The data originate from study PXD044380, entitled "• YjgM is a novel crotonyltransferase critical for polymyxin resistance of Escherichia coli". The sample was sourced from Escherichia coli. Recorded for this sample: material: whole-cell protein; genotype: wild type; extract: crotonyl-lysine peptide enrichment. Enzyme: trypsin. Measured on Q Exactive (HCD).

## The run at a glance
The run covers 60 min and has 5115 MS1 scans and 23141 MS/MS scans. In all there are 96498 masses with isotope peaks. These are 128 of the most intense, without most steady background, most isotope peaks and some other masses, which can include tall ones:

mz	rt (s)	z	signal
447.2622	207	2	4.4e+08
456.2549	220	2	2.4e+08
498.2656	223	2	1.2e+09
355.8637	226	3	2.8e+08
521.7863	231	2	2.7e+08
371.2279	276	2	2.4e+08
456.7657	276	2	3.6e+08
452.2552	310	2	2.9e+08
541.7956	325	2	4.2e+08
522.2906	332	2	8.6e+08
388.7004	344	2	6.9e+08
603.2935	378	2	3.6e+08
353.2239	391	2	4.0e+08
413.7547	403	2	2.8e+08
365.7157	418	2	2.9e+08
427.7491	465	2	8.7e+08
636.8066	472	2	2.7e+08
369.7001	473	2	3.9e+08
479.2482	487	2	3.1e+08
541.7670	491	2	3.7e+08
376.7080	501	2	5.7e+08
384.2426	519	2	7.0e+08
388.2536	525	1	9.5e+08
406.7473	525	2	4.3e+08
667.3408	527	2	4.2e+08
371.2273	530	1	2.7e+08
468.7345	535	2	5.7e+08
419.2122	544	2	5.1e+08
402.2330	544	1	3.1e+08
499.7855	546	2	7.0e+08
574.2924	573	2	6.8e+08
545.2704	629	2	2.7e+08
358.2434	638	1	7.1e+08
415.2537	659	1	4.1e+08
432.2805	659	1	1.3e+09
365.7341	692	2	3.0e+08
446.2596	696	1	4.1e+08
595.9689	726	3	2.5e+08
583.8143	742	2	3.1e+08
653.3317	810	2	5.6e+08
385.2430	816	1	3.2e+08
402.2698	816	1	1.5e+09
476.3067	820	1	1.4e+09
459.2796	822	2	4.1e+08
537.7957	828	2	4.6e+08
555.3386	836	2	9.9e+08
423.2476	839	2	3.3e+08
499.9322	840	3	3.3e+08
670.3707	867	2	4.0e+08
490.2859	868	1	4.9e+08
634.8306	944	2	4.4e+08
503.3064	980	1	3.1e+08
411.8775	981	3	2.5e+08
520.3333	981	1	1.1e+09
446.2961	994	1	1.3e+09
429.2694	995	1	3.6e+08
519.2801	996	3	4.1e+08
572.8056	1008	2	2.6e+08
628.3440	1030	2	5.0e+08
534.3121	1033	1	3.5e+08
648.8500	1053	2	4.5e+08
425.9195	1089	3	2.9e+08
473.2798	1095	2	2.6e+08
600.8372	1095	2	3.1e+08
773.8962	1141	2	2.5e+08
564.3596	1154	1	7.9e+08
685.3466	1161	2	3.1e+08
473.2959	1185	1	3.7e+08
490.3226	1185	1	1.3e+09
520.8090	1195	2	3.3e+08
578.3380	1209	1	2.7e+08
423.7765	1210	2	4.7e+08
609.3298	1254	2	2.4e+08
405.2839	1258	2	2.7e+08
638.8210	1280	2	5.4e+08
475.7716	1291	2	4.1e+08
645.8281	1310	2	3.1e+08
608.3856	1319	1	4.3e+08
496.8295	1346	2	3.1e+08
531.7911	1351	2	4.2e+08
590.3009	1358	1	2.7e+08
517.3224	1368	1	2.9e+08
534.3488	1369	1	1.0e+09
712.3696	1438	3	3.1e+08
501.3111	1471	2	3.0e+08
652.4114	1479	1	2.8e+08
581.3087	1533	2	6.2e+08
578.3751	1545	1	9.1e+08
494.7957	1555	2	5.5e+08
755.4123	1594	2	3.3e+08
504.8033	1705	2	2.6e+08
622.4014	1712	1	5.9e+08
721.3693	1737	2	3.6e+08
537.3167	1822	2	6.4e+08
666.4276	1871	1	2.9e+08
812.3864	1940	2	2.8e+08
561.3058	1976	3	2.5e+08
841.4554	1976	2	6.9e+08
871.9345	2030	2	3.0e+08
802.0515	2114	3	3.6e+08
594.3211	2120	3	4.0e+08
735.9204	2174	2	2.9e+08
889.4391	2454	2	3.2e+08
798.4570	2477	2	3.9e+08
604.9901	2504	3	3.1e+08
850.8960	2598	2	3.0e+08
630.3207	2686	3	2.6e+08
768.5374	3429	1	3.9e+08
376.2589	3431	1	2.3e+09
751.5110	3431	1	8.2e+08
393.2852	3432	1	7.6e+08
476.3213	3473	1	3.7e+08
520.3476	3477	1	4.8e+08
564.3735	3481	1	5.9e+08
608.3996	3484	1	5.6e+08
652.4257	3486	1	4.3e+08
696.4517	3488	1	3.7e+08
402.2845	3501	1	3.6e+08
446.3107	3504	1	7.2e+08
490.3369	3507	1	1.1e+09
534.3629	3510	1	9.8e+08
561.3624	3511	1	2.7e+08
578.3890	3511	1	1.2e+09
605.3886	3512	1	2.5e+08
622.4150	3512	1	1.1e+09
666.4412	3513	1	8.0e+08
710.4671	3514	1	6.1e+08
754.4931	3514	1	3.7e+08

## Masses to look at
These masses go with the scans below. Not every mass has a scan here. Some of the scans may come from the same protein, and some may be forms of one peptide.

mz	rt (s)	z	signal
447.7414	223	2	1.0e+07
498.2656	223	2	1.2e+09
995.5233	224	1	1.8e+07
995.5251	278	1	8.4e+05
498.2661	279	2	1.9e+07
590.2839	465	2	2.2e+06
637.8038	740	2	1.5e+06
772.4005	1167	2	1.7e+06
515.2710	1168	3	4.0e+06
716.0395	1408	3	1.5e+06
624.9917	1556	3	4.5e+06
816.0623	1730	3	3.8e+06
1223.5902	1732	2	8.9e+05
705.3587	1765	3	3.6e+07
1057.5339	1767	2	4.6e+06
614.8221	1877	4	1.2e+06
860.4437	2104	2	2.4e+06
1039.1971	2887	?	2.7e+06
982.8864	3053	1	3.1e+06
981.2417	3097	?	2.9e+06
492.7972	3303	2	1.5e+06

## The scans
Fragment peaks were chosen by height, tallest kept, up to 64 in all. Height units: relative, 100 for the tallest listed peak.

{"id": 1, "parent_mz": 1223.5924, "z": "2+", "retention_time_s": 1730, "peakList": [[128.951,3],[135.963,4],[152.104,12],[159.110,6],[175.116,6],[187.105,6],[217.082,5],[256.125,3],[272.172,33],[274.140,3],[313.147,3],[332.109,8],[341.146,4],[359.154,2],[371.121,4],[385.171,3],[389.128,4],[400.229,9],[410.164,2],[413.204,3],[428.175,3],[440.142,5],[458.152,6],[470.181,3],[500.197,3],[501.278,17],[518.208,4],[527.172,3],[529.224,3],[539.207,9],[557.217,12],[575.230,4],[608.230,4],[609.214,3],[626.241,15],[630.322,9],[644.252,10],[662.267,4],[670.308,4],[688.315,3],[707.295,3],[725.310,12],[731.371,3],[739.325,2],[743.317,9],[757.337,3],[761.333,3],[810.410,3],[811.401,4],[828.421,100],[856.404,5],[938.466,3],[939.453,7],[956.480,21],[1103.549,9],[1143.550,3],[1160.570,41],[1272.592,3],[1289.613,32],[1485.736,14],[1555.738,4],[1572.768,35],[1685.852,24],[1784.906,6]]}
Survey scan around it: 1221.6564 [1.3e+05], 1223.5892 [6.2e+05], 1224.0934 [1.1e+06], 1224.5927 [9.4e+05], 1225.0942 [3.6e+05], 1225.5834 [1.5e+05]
Matched peaks: y1 +R = 175.116, y2 +P = 272.172, y3 +Q = 400.229, y4 +T = 501.278, y5 +E = 630.322, y6 +T = 731.371, y7 +P = 828.421, y8 +Q = 956.480, y9 +F = 1103.549, y10 +G = 1160.570, y11 +E = 1289.613, y12 +K(+68.03) = 1485.736, y13 +S = 1572.768, y14 +L = 1685.852, y15 +V = 1784.906, b2 +SV = 187.105, b3 +S = 274.140, b5 +ED = 518.208, b6 +G = 575.230, b7 +S = 662.267, b8 +V = 761.333, y7-H2O = 810.410, y7-NH3 = 811.401, y8-H2O = 938.466, y8-NH3 = 939.453, y10-NH3 = 1143.550, y11-NH3 = 1272.592, y13-NH3 = 1555.738, b4-H2O = 385.171, b5-H2O = 500.197, b6-H2O = 557.217, b7-H2O = 644.252, b8-H2O = 743.317, b9-H2O = 856.404, int(SE) = 217.082, int(SED) = 332.109, int(ETQ-H2O) = 341.146, int(ETQ) = 359.154, int(SEDG) = 389.128, int(SK(+68.03)E) = 413.204
Putative peptide: SVSEDGSVLSK(+68.03)EGFQPTETQPR
Conf.: fairly confident, 90%
Protein: 6-phosphogluconolactonase (pgl, P52697)

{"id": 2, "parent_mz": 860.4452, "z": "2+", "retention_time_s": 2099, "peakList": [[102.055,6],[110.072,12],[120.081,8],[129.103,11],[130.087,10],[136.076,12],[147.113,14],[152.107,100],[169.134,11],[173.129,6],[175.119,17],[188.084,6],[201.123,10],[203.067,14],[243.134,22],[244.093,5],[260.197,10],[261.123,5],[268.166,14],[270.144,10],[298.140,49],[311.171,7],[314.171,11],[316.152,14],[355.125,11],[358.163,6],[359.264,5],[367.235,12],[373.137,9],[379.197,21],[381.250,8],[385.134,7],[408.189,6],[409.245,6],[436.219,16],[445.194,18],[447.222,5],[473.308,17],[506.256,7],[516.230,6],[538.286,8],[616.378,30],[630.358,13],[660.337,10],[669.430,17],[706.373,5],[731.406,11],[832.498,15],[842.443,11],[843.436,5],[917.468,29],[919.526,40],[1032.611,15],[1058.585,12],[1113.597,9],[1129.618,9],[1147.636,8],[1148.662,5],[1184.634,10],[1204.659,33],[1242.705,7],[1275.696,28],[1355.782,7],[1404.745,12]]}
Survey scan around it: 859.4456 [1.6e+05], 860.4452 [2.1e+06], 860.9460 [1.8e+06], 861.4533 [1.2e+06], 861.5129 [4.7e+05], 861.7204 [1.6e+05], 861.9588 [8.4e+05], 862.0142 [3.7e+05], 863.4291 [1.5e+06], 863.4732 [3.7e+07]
Matched peaks: y1 +K = 147.113, y2 +L = 260.197, y3 +V = 359.264, y4 +N = 473.308, y5 +K(+68.03) = 669.430, y6 +Y = 832.498, y7 +S = 919.526, y8 +I = 1032.611, y9 +D = 1147.636, y10 +G = 1204.659, y11 +A = 1275.696, y12 +E = 1404.745, b2 +DS = 203.067, b3 +I = 316.152, b4 +E = 445.194, b5 +A = 516.230, y1-H2O = 129.103, y1-NH3 = 130.087, y9-H2O = 1129.618, b3-H2O = 298.140, int(AGD) = 244.093, int(IEA) = 314.171, int(EAGD) = 373.137, int(SYK(+68.03)) = 447.222, immonium E = 102.055, immonium Y = 136.076
Putative peptide: DSIEAGDISYK(+68.03)NVLK
Conf.: confident, 99%
Protein: Protein UshA (ushA, P07024)

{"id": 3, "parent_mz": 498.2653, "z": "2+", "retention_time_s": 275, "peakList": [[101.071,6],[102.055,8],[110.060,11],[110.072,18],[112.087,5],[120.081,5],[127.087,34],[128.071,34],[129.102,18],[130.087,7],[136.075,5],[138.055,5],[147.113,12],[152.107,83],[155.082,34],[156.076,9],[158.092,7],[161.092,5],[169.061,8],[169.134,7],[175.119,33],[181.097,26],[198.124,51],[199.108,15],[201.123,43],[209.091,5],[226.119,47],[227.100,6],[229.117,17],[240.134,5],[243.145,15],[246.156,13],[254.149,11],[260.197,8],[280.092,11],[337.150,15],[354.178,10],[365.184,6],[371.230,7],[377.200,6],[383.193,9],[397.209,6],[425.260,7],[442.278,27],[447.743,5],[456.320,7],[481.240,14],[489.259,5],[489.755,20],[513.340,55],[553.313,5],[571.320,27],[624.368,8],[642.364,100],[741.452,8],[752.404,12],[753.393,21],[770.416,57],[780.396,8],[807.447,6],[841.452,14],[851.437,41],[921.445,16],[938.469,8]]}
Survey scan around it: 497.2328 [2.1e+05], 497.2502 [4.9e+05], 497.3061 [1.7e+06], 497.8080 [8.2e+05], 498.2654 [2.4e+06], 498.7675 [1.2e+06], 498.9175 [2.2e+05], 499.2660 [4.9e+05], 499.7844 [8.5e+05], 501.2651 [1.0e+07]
Matched peaks: y1 +R = 175.119, y3 +HL = 425.260, y6 +GEK(+68.03) = 807.447, y7^2 +S = 447.743, y1-NH3 = 158.092, a2 = 161.092, precursor-H2O^2 = 489.259, precursor-NH3^2 = 489.755, immonium E = 102.055, immonium H = 110.072, immonium R-NH3 = 112.087
Putative peptide: TSGEK(+68.03)HLR
Conf.: fairly confident, 90%
Protein: Large ribosomal subunit protein bL32 (rpmF, P0A7N5)

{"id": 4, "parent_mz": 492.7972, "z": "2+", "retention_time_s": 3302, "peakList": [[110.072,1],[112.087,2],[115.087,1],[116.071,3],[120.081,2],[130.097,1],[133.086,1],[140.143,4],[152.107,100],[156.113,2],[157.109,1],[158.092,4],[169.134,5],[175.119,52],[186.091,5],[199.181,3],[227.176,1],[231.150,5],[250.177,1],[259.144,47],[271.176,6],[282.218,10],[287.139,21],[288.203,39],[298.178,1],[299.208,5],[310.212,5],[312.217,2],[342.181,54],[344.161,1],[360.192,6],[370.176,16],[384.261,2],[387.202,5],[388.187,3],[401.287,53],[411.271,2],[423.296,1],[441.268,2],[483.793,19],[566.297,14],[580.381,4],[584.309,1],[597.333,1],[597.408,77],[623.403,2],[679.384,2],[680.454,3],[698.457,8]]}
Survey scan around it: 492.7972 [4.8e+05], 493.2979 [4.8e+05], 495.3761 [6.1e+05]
Matched peaks: y1 +R = 175.119, y2 +I = 288.203, y3 +I = 401.287, b2 +(+42.01)-MK(+68.03) = 370.176, b4 +LT = 584.309, y1-H2O = 157.109, y1-NH3 = 158.092, y2-NH3 = 271.176, y3-NH3 = 384.261, y5-H2O = 597.408, y5-H2O^2 = 299.208, b4-H2O = 566.297, b5-H2O = 679.384, a2 = 342.181, precursor-H2O^2 = 483.793, int(II-CO) = 199.181, int(II) = 227.176, int(K(+68.03)L-CO) = 282.218, int(K(+68.03)L) = 310.212, immonium R-NH3 = 112.087
Putative peptide: (+42.01)-MK(+68.03)LTIIR
Conf.: doubtful, 30%
Could also be: something unlisted - leaning, 70%
Protein: PanD regulatory factor (panZ, P37613), if the peptide is right

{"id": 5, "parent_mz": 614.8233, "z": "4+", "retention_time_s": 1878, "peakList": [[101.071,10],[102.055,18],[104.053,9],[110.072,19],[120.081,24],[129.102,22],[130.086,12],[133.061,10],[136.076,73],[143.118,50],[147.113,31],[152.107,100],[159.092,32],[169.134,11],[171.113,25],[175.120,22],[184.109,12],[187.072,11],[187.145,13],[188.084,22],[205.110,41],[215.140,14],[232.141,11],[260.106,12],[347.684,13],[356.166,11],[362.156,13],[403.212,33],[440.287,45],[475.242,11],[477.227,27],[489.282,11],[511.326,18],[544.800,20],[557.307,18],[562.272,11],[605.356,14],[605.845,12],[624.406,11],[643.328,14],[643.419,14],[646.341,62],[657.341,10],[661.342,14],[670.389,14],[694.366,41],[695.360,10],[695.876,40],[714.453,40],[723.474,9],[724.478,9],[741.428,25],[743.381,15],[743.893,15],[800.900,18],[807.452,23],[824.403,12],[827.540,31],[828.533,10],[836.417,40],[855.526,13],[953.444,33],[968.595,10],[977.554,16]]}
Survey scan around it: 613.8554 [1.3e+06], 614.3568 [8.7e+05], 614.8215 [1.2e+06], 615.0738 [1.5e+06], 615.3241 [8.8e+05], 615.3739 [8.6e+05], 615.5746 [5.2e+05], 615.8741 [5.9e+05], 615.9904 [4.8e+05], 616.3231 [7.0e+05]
Matched peaks: y1 +R = 175.120, y2 +G = 232.141, y4 +EK(+68.03) = 557.307, y5 +H = 694.366, y5^2 = 347.684, y6 +L = 807.452, y8 +GL = 977.554, y8^2 = 489.282, y11^2 +GEQ = 646.341, y12^2 +V = 695.876, b3 +SHH = 362.156, b4 +I = 475.242, b5 +S = 562.272, b6 +V = 661.342, b7 +Y = 824.403, b8 +E = 953.444, b8^2 = 477.227, y9-NH3^2 = 544.800, y13-NH3^2 = 743.893, b6-H2O = 643.328, immonium Q = 101.071, immonium E = 102.055, immonium H = 110.072, immonium Y = 136.076
Putative peptide: SHHISVYEIVGEQGLLHEK(+68.03)GR
Conf.: confident, 99%
Protein: 6-phosphogluconolactonase (pgl, P52697)

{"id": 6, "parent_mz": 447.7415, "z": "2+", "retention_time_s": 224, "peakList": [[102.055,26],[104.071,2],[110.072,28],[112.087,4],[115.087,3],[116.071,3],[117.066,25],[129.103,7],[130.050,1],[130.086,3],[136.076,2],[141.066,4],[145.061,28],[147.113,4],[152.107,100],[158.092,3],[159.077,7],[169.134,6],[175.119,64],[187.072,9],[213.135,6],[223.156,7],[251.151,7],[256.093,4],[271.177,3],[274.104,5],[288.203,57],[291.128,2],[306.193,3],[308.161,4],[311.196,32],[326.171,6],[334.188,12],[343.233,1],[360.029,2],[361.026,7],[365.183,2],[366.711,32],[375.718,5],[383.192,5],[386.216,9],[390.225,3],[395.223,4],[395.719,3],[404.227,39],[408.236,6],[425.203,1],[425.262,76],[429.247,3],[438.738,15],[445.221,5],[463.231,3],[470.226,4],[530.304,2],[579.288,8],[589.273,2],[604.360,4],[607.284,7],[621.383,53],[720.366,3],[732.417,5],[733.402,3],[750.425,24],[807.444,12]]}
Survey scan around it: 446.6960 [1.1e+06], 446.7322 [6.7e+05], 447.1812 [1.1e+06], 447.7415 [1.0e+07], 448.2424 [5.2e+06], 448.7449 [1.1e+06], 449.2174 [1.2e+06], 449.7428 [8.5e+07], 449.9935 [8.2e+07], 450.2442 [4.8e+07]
Against scan 3, the neutral mass is about 101.05 Da lighter. Shared peaks include that scan's y1, y3 and y6.
Matched peaks: y1 +R = 175.119, y2 +L = 288.203, y3 +H = 425.262, y4 +K(+68.03) = 621.383, y4^2 = 311.196, y5 +E = 750.425, y5^2 = 375.718, y6 +G = 807.444, y6^2 = 404.227, b2 +SG = 145.061, b3 +E = 274.104, b4 +K(+68.03) = 470.226, b5 +H = 607.284, b6 +L = 720.366, y1-NH3 = 158.092, y2-NH3 = 271.177, y3-NH3 = 408.236, y4-NH3 = 604.360, y5-H2O = 732.417, y5-NH3 = 733.402, y5-H2O^2 = 366.711, y6-H2O^2 = 395.223, b3-H2O = 256.093, b5-H2O = 589.273, a2 = 117.066, a5 = 579.288, precursor-H2O^2 = 438.738, int(GE-CO) = 159.077, int(GE) = 187.072, int(HL-CO) = 223.156, int(HL) = 251.151, int(K(+68.03)H-CO) = 306.193, int(EK(+68.03)-H2O) = 308.161, int(EK(+68.03)) = 326.171, int(K(+68.03)H) = 334.188, int(GEK(+68.03)-H2O) = 365.183, int(GEK(+68.03)) = 383.192, int(EK(+68.03)H-H2O) = 445.221, int(EK(+68.03)H) = 463.231, immonium E = 102.055, immonium H = 110.072, immonium R-NH3 = 112.087
Putative peptide: SGEK(+68.03)HLR
Conf.: fairly confident, 90%
Protein: Large ribosomal subunit protein bL32 (rpmF, P0A7N5)

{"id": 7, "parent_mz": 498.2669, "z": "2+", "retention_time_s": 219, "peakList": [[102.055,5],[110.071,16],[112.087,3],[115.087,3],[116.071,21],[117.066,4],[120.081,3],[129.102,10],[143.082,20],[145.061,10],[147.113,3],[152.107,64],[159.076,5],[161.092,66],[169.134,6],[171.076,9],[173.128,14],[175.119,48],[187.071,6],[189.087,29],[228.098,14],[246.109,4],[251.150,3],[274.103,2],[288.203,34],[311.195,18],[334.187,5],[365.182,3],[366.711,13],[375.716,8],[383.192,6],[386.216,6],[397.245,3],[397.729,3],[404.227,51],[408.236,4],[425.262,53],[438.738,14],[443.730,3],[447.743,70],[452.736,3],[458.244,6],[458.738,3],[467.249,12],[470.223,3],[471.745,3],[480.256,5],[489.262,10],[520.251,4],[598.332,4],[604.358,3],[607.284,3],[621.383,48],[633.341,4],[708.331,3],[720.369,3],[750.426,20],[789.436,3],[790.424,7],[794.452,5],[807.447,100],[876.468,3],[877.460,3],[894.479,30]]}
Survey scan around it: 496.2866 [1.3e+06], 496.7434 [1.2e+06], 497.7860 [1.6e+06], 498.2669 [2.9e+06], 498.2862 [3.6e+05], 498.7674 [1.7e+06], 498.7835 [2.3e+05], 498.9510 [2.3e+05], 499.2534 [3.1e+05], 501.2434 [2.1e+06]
The same precursor as scan 3. The peaks in common include scan 3's y1, y3, y6 and y7^2.
Matched peaks: y1 +R = 175.119, y2 +L = 288.203, y3 +H = 425.262, y4 +K(+68.03) = 621.383, y4^2 = 311.195, y5 +E = 750.426, y5^2 = 375.716, y6 +G = 807.447, y6^2 = 404.227, y7 +S = 894.479, y7^2 = 447.743, b2 +TS = 189.087, b3 +G = 246.109, b6 +EK(+68.03)H = 708.331, y3-NH3 = 408.236, y4-NH3 = 604.358, y5-H2O^2 = 366.711, y6-H2O = 789.436, y6-NH3 = 790.424, y7-H2O = 876.468, y7-NH3 = 877.460, y7-H2O^2 = 438.738, b2-H2O = 171.076, b3-H2O = 228.098, a2 = 161.092, precursor-H2O^2 = 489.262, int(SG-CO) = 117.066, int(SG) = 145.061, int(GE-CO) = 159.076, int(GE) = 187.071, int(HL) = 251.150, int(SGE) = 274.103, int(K(+68.03)H) = 334.187, int(GEK(+68.03)-H2O) = 365.182, int(GEK(+68.03)) = 383.192, int(SGEK(+68.03)) = 470.223, int(GEK(+68.03)H) = 520.251, immonium E = 102.055, immonium H = 110.071, immonium R-NH3 = 112.087
Putative peptide: TSGEK(+68.03)HLR
Conf.: confident, 99%
Protein: Large ribosomal subunit protein bL32 (rpmF, P0A7N5)

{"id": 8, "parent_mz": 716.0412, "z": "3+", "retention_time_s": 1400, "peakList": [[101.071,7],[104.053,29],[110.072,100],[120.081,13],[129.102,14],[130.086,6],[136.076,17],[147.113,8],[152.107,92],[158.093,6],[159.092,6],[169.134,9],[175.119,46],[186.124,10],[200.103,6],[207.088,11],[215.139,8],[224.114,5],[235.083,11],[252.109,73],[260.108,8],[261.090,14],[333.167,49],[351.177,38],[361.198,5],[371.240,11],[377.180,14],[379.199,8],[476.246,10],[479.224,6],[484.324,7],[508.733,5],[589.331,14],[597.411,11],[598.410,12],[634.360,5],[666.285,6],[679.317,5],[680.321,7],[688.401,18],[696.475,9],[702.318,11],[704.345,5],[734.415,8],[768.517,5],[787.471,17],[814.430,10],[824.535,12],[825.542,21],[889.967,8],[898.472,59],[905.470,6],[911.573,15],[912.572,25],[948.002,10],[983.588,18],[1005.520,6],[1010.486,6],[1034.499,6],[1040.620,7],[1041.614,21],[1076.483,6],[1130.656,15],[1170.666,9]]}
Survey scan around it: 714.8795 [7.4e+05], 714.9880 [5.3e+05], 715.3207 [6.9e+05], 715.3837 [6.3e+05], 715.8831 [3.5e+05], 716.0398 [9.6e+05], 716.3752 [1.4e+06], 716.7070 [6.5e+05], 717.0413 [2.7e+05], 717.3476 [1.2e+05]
Matched peaks: y1 +R = 175.119, y3 +SD = 377.180, y4 +V = 476.246, y5 +L = 589.331, y6 +V = 688.401, y7 +V = 787.471, y8 +K(+68.03) = 983.588, y9 +F = 1130.656, y10^2 +H = 634.360, y14^2 = 814.430, y16^2 +PA = 898.472, y17^2 +V = 948.002, b2 +HN = 252.109, b3 +V = 351.177, b10^2 = 508.733, b12^2 +FK(+68.03) = 680.321, y1-NH3 = 158.093, y16-NH3^2 = 889.967, b2-NH3 = 235.083, b3-H2O = 333.167, a2 = 224.114, immonium H = 110.072, immonium F = 120.081
Putative peptide: HNVPAGSESHFK(+68.03)VVLVSDR
Conf.: confident, 99%
Protein: DNA-binding transcriptional regulator BolA (bolA, P0ABE2)

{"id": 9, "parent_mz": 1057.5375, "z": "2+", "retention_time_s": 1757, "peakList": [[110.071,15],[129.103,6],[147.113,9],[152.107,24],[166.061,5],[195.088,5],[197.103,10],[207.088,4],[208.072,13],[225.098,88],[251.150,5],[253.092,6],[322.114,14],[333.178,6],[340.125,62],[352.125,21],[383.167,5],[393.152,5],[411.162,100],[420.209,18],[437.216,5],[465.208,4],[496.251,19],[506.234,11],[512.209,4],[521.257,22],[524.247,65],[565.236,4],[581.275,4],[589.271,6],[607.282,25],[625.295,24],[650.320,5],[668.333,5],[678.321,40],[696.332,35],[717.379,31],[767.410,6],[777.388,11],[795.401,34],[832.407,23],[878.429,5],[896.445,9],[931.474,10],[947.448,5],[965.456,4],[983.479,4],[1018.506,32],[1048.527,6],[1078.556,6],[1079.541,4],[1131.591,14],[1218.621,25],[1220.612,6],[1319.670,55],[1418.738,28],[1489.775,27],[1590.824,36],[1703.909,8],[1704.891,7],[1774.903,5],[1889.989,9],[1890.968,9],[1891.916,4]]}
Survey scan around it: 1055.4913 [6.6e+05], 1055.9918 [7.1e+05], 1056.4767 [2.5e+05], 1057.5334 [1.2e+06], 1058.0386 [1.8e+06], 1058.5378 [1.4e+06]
Matched peaks: y1 +K = 147.113, y3 +GE = 333.178, y4 +S = 420.209, y5 +T = 521.257, y6 +K(+68.03) = 717.379, y7 +D = 832.407, y8 +V = 931.474, y9 +S = 1018.506, y10 +L = 1131.591, y11 +S = 1218.621, y12 +T = 1319.670, y13 +V = 1418.738, y14 +A = 1489.775, y15 +T = 1590.824, y16 +L = 1703.909, b2 +SH = 225.098, b3 +D = 340.125, b4 +A = 411.162, b5 +L = 524.247, b6 +T = 625.295, b7 +A = 696.332, b8 +V = 795.401, b9 +T = 896.445, b10 +S = 983.479, y1-H2O = 129.103, b2-H2O = 207.088, b3-H2O = 322.114, b4-H2O = 393.152, b5-H2O = 506.234, b6-H2O = 607.282, b7-H2O = 678.321, b8-H2O = 777.388, b11-H2O = 1078.556, a2 = 197.103, a4 = 383.167, a5 = 496.251, a7 = 668.333, a8 = 767.410, precursor-H2O^2 = 1048.527, int(HD) = 253.092, int(HDAL) = 437.216, immonium H = 110.071
Putative peptide: SHDALTAVTSLSVDK(+68.03)TSGEK
Conf.: confident, 99%
Protein: Large ribosomal subunit protein bL32 (rpmF, P0A7N5)

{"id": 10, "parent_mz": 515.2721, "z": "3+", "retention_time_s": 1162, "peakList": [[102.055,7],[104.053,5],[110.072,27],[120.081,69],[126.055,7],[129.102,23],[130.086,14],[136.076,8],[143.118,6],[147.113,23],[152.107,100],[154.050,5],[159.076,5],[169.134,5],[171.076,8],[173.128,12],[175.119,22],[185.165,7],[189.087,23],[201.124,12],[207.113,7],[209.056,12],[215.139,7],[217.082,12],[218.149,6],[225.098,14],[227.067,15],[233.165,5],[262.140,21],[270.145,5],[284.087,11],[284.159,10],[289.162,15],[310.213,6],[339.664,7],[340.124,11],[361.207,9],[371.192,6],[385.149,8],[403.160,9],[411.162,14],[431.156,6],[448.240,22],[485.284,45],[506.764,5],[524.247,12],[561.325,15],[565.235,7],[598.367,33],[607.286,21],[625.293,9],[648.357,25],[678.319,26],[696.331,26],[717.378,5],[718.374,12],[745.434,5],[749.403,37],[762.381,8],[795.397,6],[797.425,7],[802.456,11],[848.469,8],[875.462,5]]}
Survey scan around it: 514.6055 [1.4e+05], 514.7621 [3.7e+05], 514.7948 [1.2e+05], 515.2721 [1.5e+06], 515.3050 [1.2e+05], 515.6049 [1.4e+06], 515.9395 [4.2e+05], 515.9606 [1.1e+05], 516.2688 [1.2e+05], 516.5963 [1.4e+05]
Against scan 9, this peptide measures about 570.27 Da lighter. Shared peaks include scan 9's b2, b3, b4, b5, b6, b7, b8 and y1. Moved by the same mass: scan 9's y7 to 262.140 (y2 here), y8 to 361.207 (y3 here), y9 to 448.240 (y4 here), y10 to 561.325 (y5 here), y11 to 648.357 (y6 here).
Matched peaks: y1 +K = 147.113, y2 +D = 262.140, y3 +V = 361.207, y4 +S = 448.240, y5 +L = 561.325, y6 +S = 648.357, y7 +T = 749.403, y8 +V = 848.469, b2 +SH = 225.098, b3 +D = 340.124, b4 +A = 411.162, b5 +L = 524.247, b6 +T = 625.293, b7 +A = 696.331, b8 +V = 795.397, y1-H2O = 129.102, y1-NH3 = 130.086, b6-H2O = 607.286, b7-H2O = 678.319, b7-H2O^2 = 339.664, immonium H = 110.072
Putative peptide: SHDALTAVTSLSVDK
Conf.: confident, 99%
Protein: Large ribosomal subunit protein bL32 (rpmF, P0A7N5)

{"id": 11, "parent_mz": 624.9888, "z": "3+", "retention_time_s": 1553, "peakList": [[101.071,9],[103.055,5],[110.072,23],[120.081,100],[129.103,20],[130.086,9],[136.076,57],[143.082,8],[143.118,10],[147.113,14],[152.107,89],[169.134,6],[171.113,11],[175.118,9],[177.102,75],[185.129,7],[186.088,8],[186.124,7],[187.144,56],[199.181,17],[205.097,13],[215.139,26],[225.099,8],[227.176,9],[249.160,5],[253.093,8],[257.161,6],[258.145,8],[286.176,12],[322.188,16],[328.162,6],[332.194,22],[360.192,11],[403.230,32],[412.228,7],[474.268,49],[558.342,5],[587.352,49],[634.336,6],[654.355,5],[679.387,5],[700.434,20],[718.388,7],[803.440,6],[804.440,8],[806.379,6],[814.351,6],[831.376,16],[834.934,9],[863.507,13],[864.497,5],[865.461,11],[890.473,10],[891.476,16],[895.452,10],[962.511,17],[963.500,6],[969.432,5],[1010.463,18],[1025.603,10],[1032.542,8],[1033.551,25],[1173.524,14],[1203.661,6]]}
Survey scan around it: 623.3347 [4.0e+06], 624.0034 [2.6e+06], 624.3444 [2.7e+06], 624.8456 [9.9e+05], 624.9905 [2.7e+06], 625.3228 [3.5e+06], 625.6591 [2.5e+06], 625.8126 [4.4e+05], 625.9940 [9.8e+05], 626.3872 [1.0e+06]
Matched peaks: y1 +K = 147.113, y3 +GQ = 332.194, y4 +A = 403.230, y5 +A = 474.268, y6 +I = 587.352, y7 +L = 700.434, y8 +Y = 863.507, y11 +SGK(+68.03) = 1203.661, y15^2 = 834.934, b2 +GF = 205.097, b8 = 814.351, b9 +K(+68.03) = 1010.463, b10 +Y = 1173.524, y1-H2O = 129.103, y1-NH3 = 130.086, y2-H2O = 257.161, y2-NH3 = 258.145, a2 = 177.102, int(AA) = 143.082, int(IA) = 185.129, int(GQ) = 186.088, int(LI-CO) = 199.181, int(HS) = 225.099, int(LI) = 227.176, int(DH) = 253.093, int(AAGQ) = 328.162, int(K(+68.03)Y) = 360.192, immonium Q = 101.071, immonium H = 110.072, immonium F = 120.081, immonium Y = 136.076
Putative peptide: GFNVDHSGK(+68.03)YLIAAGQK
Conf.: confident, 99%
Protein: 6-phosphogluconolactonase (pgl, P52697)

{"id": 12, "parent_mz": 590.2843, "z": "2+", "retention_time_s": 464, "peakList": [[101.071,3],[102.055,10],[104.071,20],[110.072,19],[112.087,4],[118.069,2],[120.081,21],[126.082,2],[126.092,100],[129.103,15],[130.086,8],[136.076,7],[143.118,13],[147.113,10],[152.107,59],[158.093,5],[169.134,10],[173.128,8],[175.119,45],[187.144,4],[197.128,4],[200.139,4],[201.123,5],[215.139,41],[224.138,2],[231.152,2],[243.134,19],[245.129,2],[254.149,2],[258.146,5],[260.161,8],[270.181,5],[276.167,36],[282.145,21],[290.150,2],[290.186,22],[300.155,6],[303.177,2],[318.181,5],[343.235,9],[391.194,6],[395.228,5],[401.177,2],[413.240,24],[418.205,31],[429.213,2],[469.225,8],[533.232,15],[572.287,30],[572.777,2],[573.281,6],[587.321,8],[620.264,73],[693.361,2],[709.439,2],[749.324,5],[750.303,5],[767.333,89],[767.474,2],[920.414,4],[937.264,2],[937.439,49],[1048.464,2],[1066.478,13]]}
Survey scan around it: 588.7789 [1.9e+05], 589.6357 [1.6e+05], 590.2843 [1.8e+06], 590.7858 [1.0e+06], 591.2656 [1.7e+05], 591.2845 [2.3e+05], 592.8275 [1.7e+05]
Matched peaks: y1 +R = 175.119, y3 +QD = 418.205, y4 +D = 533.232, y5 +S = 620.264, y6 +F = 767.333, y7 +K(+42.01) = 937.439, y7^2 = 469.225, y8 +E = 1066.478, b2 +LE = 243.134, b3 +K(+42.01) = 413.240, y1-NH3 = 158.093, y3-NH3 = 401.177, y6-H2O = 749.324, y6-NH3 = 750.303, y7-NH3 = 920.414, y8-H2O = 1048.464, b3-H2O = 395.228, a2 = 215.139, int(EK(+42.01)-H2O) = 282.145, int(K(+42.01)F-CO) = 290.186, int(EK(+42.01)) = 300.155, int(K(+42.01)F) = 318.181, immonium Q = 101.071, immonium E = 102.055, immonium R-NH3 = 112.087, immonium F = 120.081, immonium K(ac)-NH3 = 126.092, immonium K(ac) = 143.118
Putative peptide: LEK(+42.01)FSDQDR
Conf.: fairly confident, 90%
Protein: PanD regulatory factor (panZ, P37613)

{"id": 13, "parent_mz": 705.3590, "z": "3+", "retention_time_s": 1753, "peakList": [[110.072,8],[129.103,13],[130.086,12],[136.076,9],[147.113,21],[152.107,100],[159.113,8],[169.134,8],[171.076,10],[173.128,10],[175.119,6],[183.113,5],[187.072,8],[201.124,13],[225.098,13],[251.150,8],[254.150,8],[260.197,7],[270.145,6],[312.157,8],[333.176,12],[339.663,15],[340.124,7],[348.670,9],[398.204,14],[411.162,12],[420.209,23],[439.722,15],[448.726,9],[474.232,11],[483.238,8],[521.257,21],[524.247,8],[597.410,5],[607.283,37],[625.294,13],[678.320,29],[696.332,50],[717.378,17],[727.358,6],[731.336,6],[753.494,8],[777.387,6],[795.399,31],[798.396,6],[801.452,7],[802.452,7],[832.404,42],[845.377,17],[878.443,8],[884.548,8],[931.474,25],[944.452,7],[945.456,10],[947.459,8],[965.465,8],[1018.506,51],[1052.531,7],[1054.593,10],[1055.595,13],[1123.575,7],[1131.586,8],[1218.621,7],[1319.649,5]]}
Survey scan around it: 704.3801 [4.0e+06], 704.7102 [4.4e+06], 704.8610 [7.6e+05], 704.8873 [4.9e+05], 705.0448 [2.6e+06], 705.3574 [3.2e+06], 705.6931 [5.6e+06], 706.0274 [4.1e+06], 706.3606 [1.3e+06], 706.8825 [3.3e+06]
The same neutral mass as scan 9, in a different charge state and at about the same time. The peaks in common include that scan's y4, y5, y6, y7, y8, y9, y10 and y11.
Matched peaks: y1 +K = 147.113, y3 +GE = 333.176, y4 +S = 420.209, y5 +T = 521.257, y6 +K(+68.03) = 717.378, y7 +D = 832.404, y8 +V = 931.474, y9 +S = 1018.506, y10 +L = 1131.586, y11 +S = 1218.621, b2 +SH = 225.098, b3 +D = 340.124, b4 +A = 411.162, b5 +L = 524.247, b6 +T = 625.294, b7 +A = 696.332, b7^2 = 348.670, b8 +V = 795.399, b8^2 = 398.204, b9^2 +T = 448.726, y1-H2O = 129.103, y1-NH3 = 130.086, b6-H2O = 607.283, b7-H2O = 678.320, b7-H2O^2 = 339.663, b8-H2O = 777.387, b9-H2O = 878.443, b9-H2O^2 = 439.722, b10-H2O = 965.465, b10-H2O^2 = 483.238, int(VT-CO) = 173.128, int(VT-H2O) = 183.113, int(DA) = 187.072, int(VT) = 201.124, int(DK(+68.03)) = 312.157, immonium H = 110.072
Putative peptide: SHDALTAVTSLSVDK(+68.03)TSGEK
Conf.: confident, 99%
Protein: Large ribosomal subunit protein bL32 (rpmF, P0A7N5)

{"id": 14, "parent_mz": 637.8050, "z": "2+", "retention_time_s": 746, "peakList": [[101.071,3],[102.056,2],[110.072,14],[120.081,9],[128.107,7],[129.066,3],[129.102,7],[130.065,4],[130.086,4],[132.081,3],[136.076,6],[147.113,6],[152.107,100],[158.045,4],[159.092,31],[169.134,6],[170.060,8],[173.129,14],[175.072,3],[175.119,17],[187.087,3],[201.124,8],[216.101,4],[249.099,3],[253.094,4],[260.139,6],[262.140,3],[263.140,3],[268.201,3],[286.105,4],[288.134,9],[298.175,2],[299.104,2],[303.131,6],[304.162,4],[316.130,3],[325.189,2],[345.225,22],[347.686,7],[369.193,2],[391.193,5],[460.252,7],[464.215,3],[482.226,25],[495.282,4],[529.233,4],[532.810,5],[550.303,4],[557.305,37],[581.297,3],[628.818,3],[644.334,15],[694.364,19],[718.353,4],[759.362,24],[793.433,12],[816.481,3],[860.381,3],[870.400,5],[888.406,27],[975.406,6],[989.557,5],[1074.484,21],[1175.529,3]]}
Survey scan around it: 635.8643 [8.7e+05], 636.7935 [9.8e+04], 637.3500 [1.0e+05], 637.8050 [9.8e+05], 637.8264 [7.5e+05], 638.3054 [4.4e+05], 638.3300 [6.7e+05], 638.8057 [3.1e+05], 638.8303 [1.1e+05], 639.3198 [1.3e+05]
Matched peaks: y1 +R = 175.119, y2 +E = 304.162, y3 +S = 391.193, y5 +GK(+68.03) = 644.334, y6 +D = 759.362, y7 +E = 888.406, y8 +W = 1074.484, y9 +T = 1175.529, b2 +VT = 201.124, y7-H2O = 870.400, y8-NH3^2 = 529.233, b3-H2O = 369.193, a2 = 173.129, immonium E = 102.056, immonium W = 159.092
Putative peptide: VTWEDGK(+68.03)SER
Conf.: confident, 99%
Protein: Protein UshA (ushA, P07024)

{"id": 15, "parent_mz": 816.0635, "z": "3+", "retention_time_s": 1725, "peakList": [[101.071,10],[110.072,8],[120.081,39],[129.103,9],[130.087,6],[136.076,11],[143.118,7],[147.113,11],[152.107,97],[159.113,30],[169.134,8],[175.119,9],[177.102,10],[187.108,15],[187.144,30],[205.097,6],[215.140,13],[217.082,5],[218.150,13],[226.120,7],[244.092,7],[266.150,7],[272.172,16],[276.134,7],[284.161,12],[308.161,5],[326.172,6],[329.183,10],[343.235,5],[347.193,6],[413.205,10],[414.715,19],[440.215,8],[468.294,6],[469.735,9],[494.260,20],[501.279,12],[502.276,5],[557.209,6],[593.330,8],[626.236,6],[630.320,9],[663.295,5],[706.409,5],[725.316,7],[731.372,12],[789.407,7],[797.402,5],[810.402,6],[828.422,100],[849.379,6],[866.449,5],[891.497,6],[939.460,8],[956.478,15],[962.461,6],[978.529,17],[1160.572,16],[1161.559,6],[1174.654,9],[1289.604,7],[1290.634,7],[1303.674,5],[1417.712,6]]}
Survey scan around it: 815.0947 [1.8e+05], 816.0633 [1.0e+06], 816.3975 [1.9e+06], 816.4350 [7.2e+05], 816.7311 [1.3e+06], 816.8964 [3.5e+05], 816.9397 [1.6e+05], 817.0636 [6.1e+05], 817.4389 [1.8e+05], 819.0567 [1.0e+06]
Matched peaks: y1 +R = 175.119, y2 +P = 272.172, y4 +TQ = 501.279, y5 +E = 630.320, y6 +T = 731.372, y7 +P = 828.422, y7^2 = 414.715, y8 +Q = 956.478, y10 +GF = 1160.572, y11 +E = 1289.604, b2 +SV = 187.108, y8-NH3 = 939.460, y8-H2O^2 = 469.735, a2 = 159.113, int(SK(+68.03)E) = 413.205, immonium Q = 101.071, immonium F = 120.081
Putative peptide: SVSEDGSVLSK(+68.03)EGFQPTETQPR
Conf.: tentative, 40%
Could also be: something unlisted - tentative, 60%
Protein: 6-phosphogluconolactonase (pgl, P52697), if the peptide is right

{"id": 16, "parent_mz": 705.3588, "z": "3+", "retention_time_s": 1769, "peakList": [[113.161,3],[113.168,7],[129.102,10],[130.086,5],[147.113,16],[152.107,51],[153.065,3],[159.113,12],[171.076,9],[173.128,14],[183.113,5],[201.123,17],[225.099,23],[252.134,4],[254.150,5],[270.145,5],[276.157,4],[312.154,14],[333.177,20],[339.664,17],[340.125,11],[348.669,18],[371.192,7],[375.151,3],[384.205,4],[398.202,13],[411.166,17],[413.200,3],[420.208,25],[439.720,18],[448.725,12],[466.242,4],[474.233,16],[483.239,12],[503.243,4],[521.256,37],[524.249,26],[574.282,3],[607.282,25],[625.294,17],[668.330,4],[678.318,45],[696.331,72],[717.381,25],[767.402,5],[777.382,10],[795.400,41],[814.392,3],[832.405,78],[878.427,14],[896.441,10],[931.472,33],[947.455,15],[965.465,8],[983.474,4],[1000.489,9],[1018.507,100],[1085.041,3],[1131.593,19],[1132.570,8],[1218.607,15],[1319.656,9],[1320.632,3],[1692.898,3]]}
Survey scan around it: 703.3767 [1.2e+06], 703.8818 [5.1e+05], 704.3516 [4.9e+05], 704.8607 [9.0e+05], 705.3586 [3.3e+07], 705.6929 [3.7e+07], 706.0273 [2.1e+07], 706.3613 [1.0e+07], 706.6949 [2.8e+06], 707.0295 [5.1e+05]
The same precursor as scan 13 and at about the same time. The peaks in common include scan 13's y4, y5, y6, y7, y8, y9, y10 and y11.
Matched peaks: y1 +K = 147.113, y2 +E = 276.157, y3 +G = 333.177, y4 +S = 420.208, y5 +T = 521.256, y6 +K(+68.03) = 717.381, y7 +D = 832.405, y8 +V = 931.472, y8^2 = 466.242, y9 +S = 1018.507, y10 +L = 1131.593, y11 +S = 1218.607, y12 +T = 1319.656, b2 +SH = 225.099, b3 +D = 340.125, b4 +A = 411.166, b5 +L = 524.249, b6 +T = 625.294, b7 +A = 696.331, b7^2 = 348.669, b8 +V = 795.400, b8^2 = 398.202, b9 +T = 896.441, b9^2 = 448.725, b10 +S = 983.474, y1-H2O = 129.102, y1-NH3 = 130.086, y5-H2O = 503.243, y7-H2O = 814.392, y9-H2O = 1000.489, b6-H2O = 607.282, b7-H2O = 678.318, b7-H2O^2 = 339.664, b8-H2O = 777.382, b9-H2O = 878.427, b9-H2O^2 = 439.720, b10-H2O = 965.465, b10-H2O^2 = 483.239, a8 = 767.402, int(VT-CO) = 173.128, int(VT-H2O) = 183.113, int(VT) = 201.123, int(DK(+68.03)) = 312.154, int(TSGE) = 375.151, int(DK(+68.03)T) = 413.200
Putative peptide: SHDALTAVTSLSVDK(+68.03)TSGEK
Conf.: confident, 99%
Protein: Large ribosomal subunit protein bL32 (rpmF, P0A7N5)

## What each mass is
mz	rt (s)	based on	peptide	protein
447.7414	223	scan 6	SGEK(+68.03)HLR	rpmF
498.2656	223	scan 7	TSGEK(+68.03)HLR	rpmF
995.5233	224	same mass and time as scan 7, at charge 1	TSGEK(+68.03)HLR	rpmF
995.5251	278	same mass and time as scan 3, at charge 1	TSGEK(+68.03)HLR	rpmF
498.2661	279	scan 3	TSGEK(+68.03)HLR	rpmF
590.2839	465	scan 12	LEK(+42.01)FSDQDR	panZ
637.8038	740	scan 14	VTWEDGK(+68.03)SER	ushA
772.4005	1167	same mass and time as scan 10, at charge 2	SHDALTAVTSLSVDK	rpmF
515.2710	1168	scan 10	SHDALTAVTSLSVDK	rpmF
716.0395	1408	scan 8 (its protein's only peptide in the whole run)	HNVPAGSESHFK(+68.03)VVLVSDR	bolA (rests on one peptide)
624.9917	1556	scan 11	GFNVDHSGK(+68.03)YLIAAGQK	pgl
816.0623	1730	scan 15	SVSEDGSVLSK(+68.03)EGFQPTETQPR (only a guess)	pgl, if the peptide is right
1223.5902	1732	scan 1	SVSEDGSVLSK(+68.03)EGFQPTETQPR	pgl
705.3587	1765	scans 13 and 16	SHDALTAVTSLSVDK(+68.03)TSGEK	rpmF
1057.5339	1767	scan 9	SHDALTAVTSLSVDK(+68.03)TSGEK	rpmF
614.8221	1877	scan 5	SHHISVYEIVGEQGLLHEK(+68.03)GR	pgl
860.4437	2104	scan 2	DSIEAGDISYK(+68.03)NVLK	ushA
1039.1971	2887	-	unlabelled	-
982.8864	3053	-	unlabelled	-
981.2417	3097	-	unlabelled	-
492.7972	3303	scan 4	(+42.01)-MK(+68.03)LTIIR (only a guess)	panZ, if the peptide is right

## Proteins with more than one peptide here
- Scans 1, 5 and 11: 3 peptides of 6-phosphogluconolactonase (pgl, P52697). These scans cover residues 257-316 of its 331 residues. Scan 15 may belong here too.
- Scans 2 and 14: 2 peptides of Protein UshA (ushA, P07024). These scans cover residues 323-332 and 411-425 of its 550 residues.
- Scans 3, 6, 7, 9, 10, 13 and 16: 4 peptides of Large ribosomal subunit protein bL32 (rpmF, P0A7N5). These scans cover residues 18-40 of its 57 residues.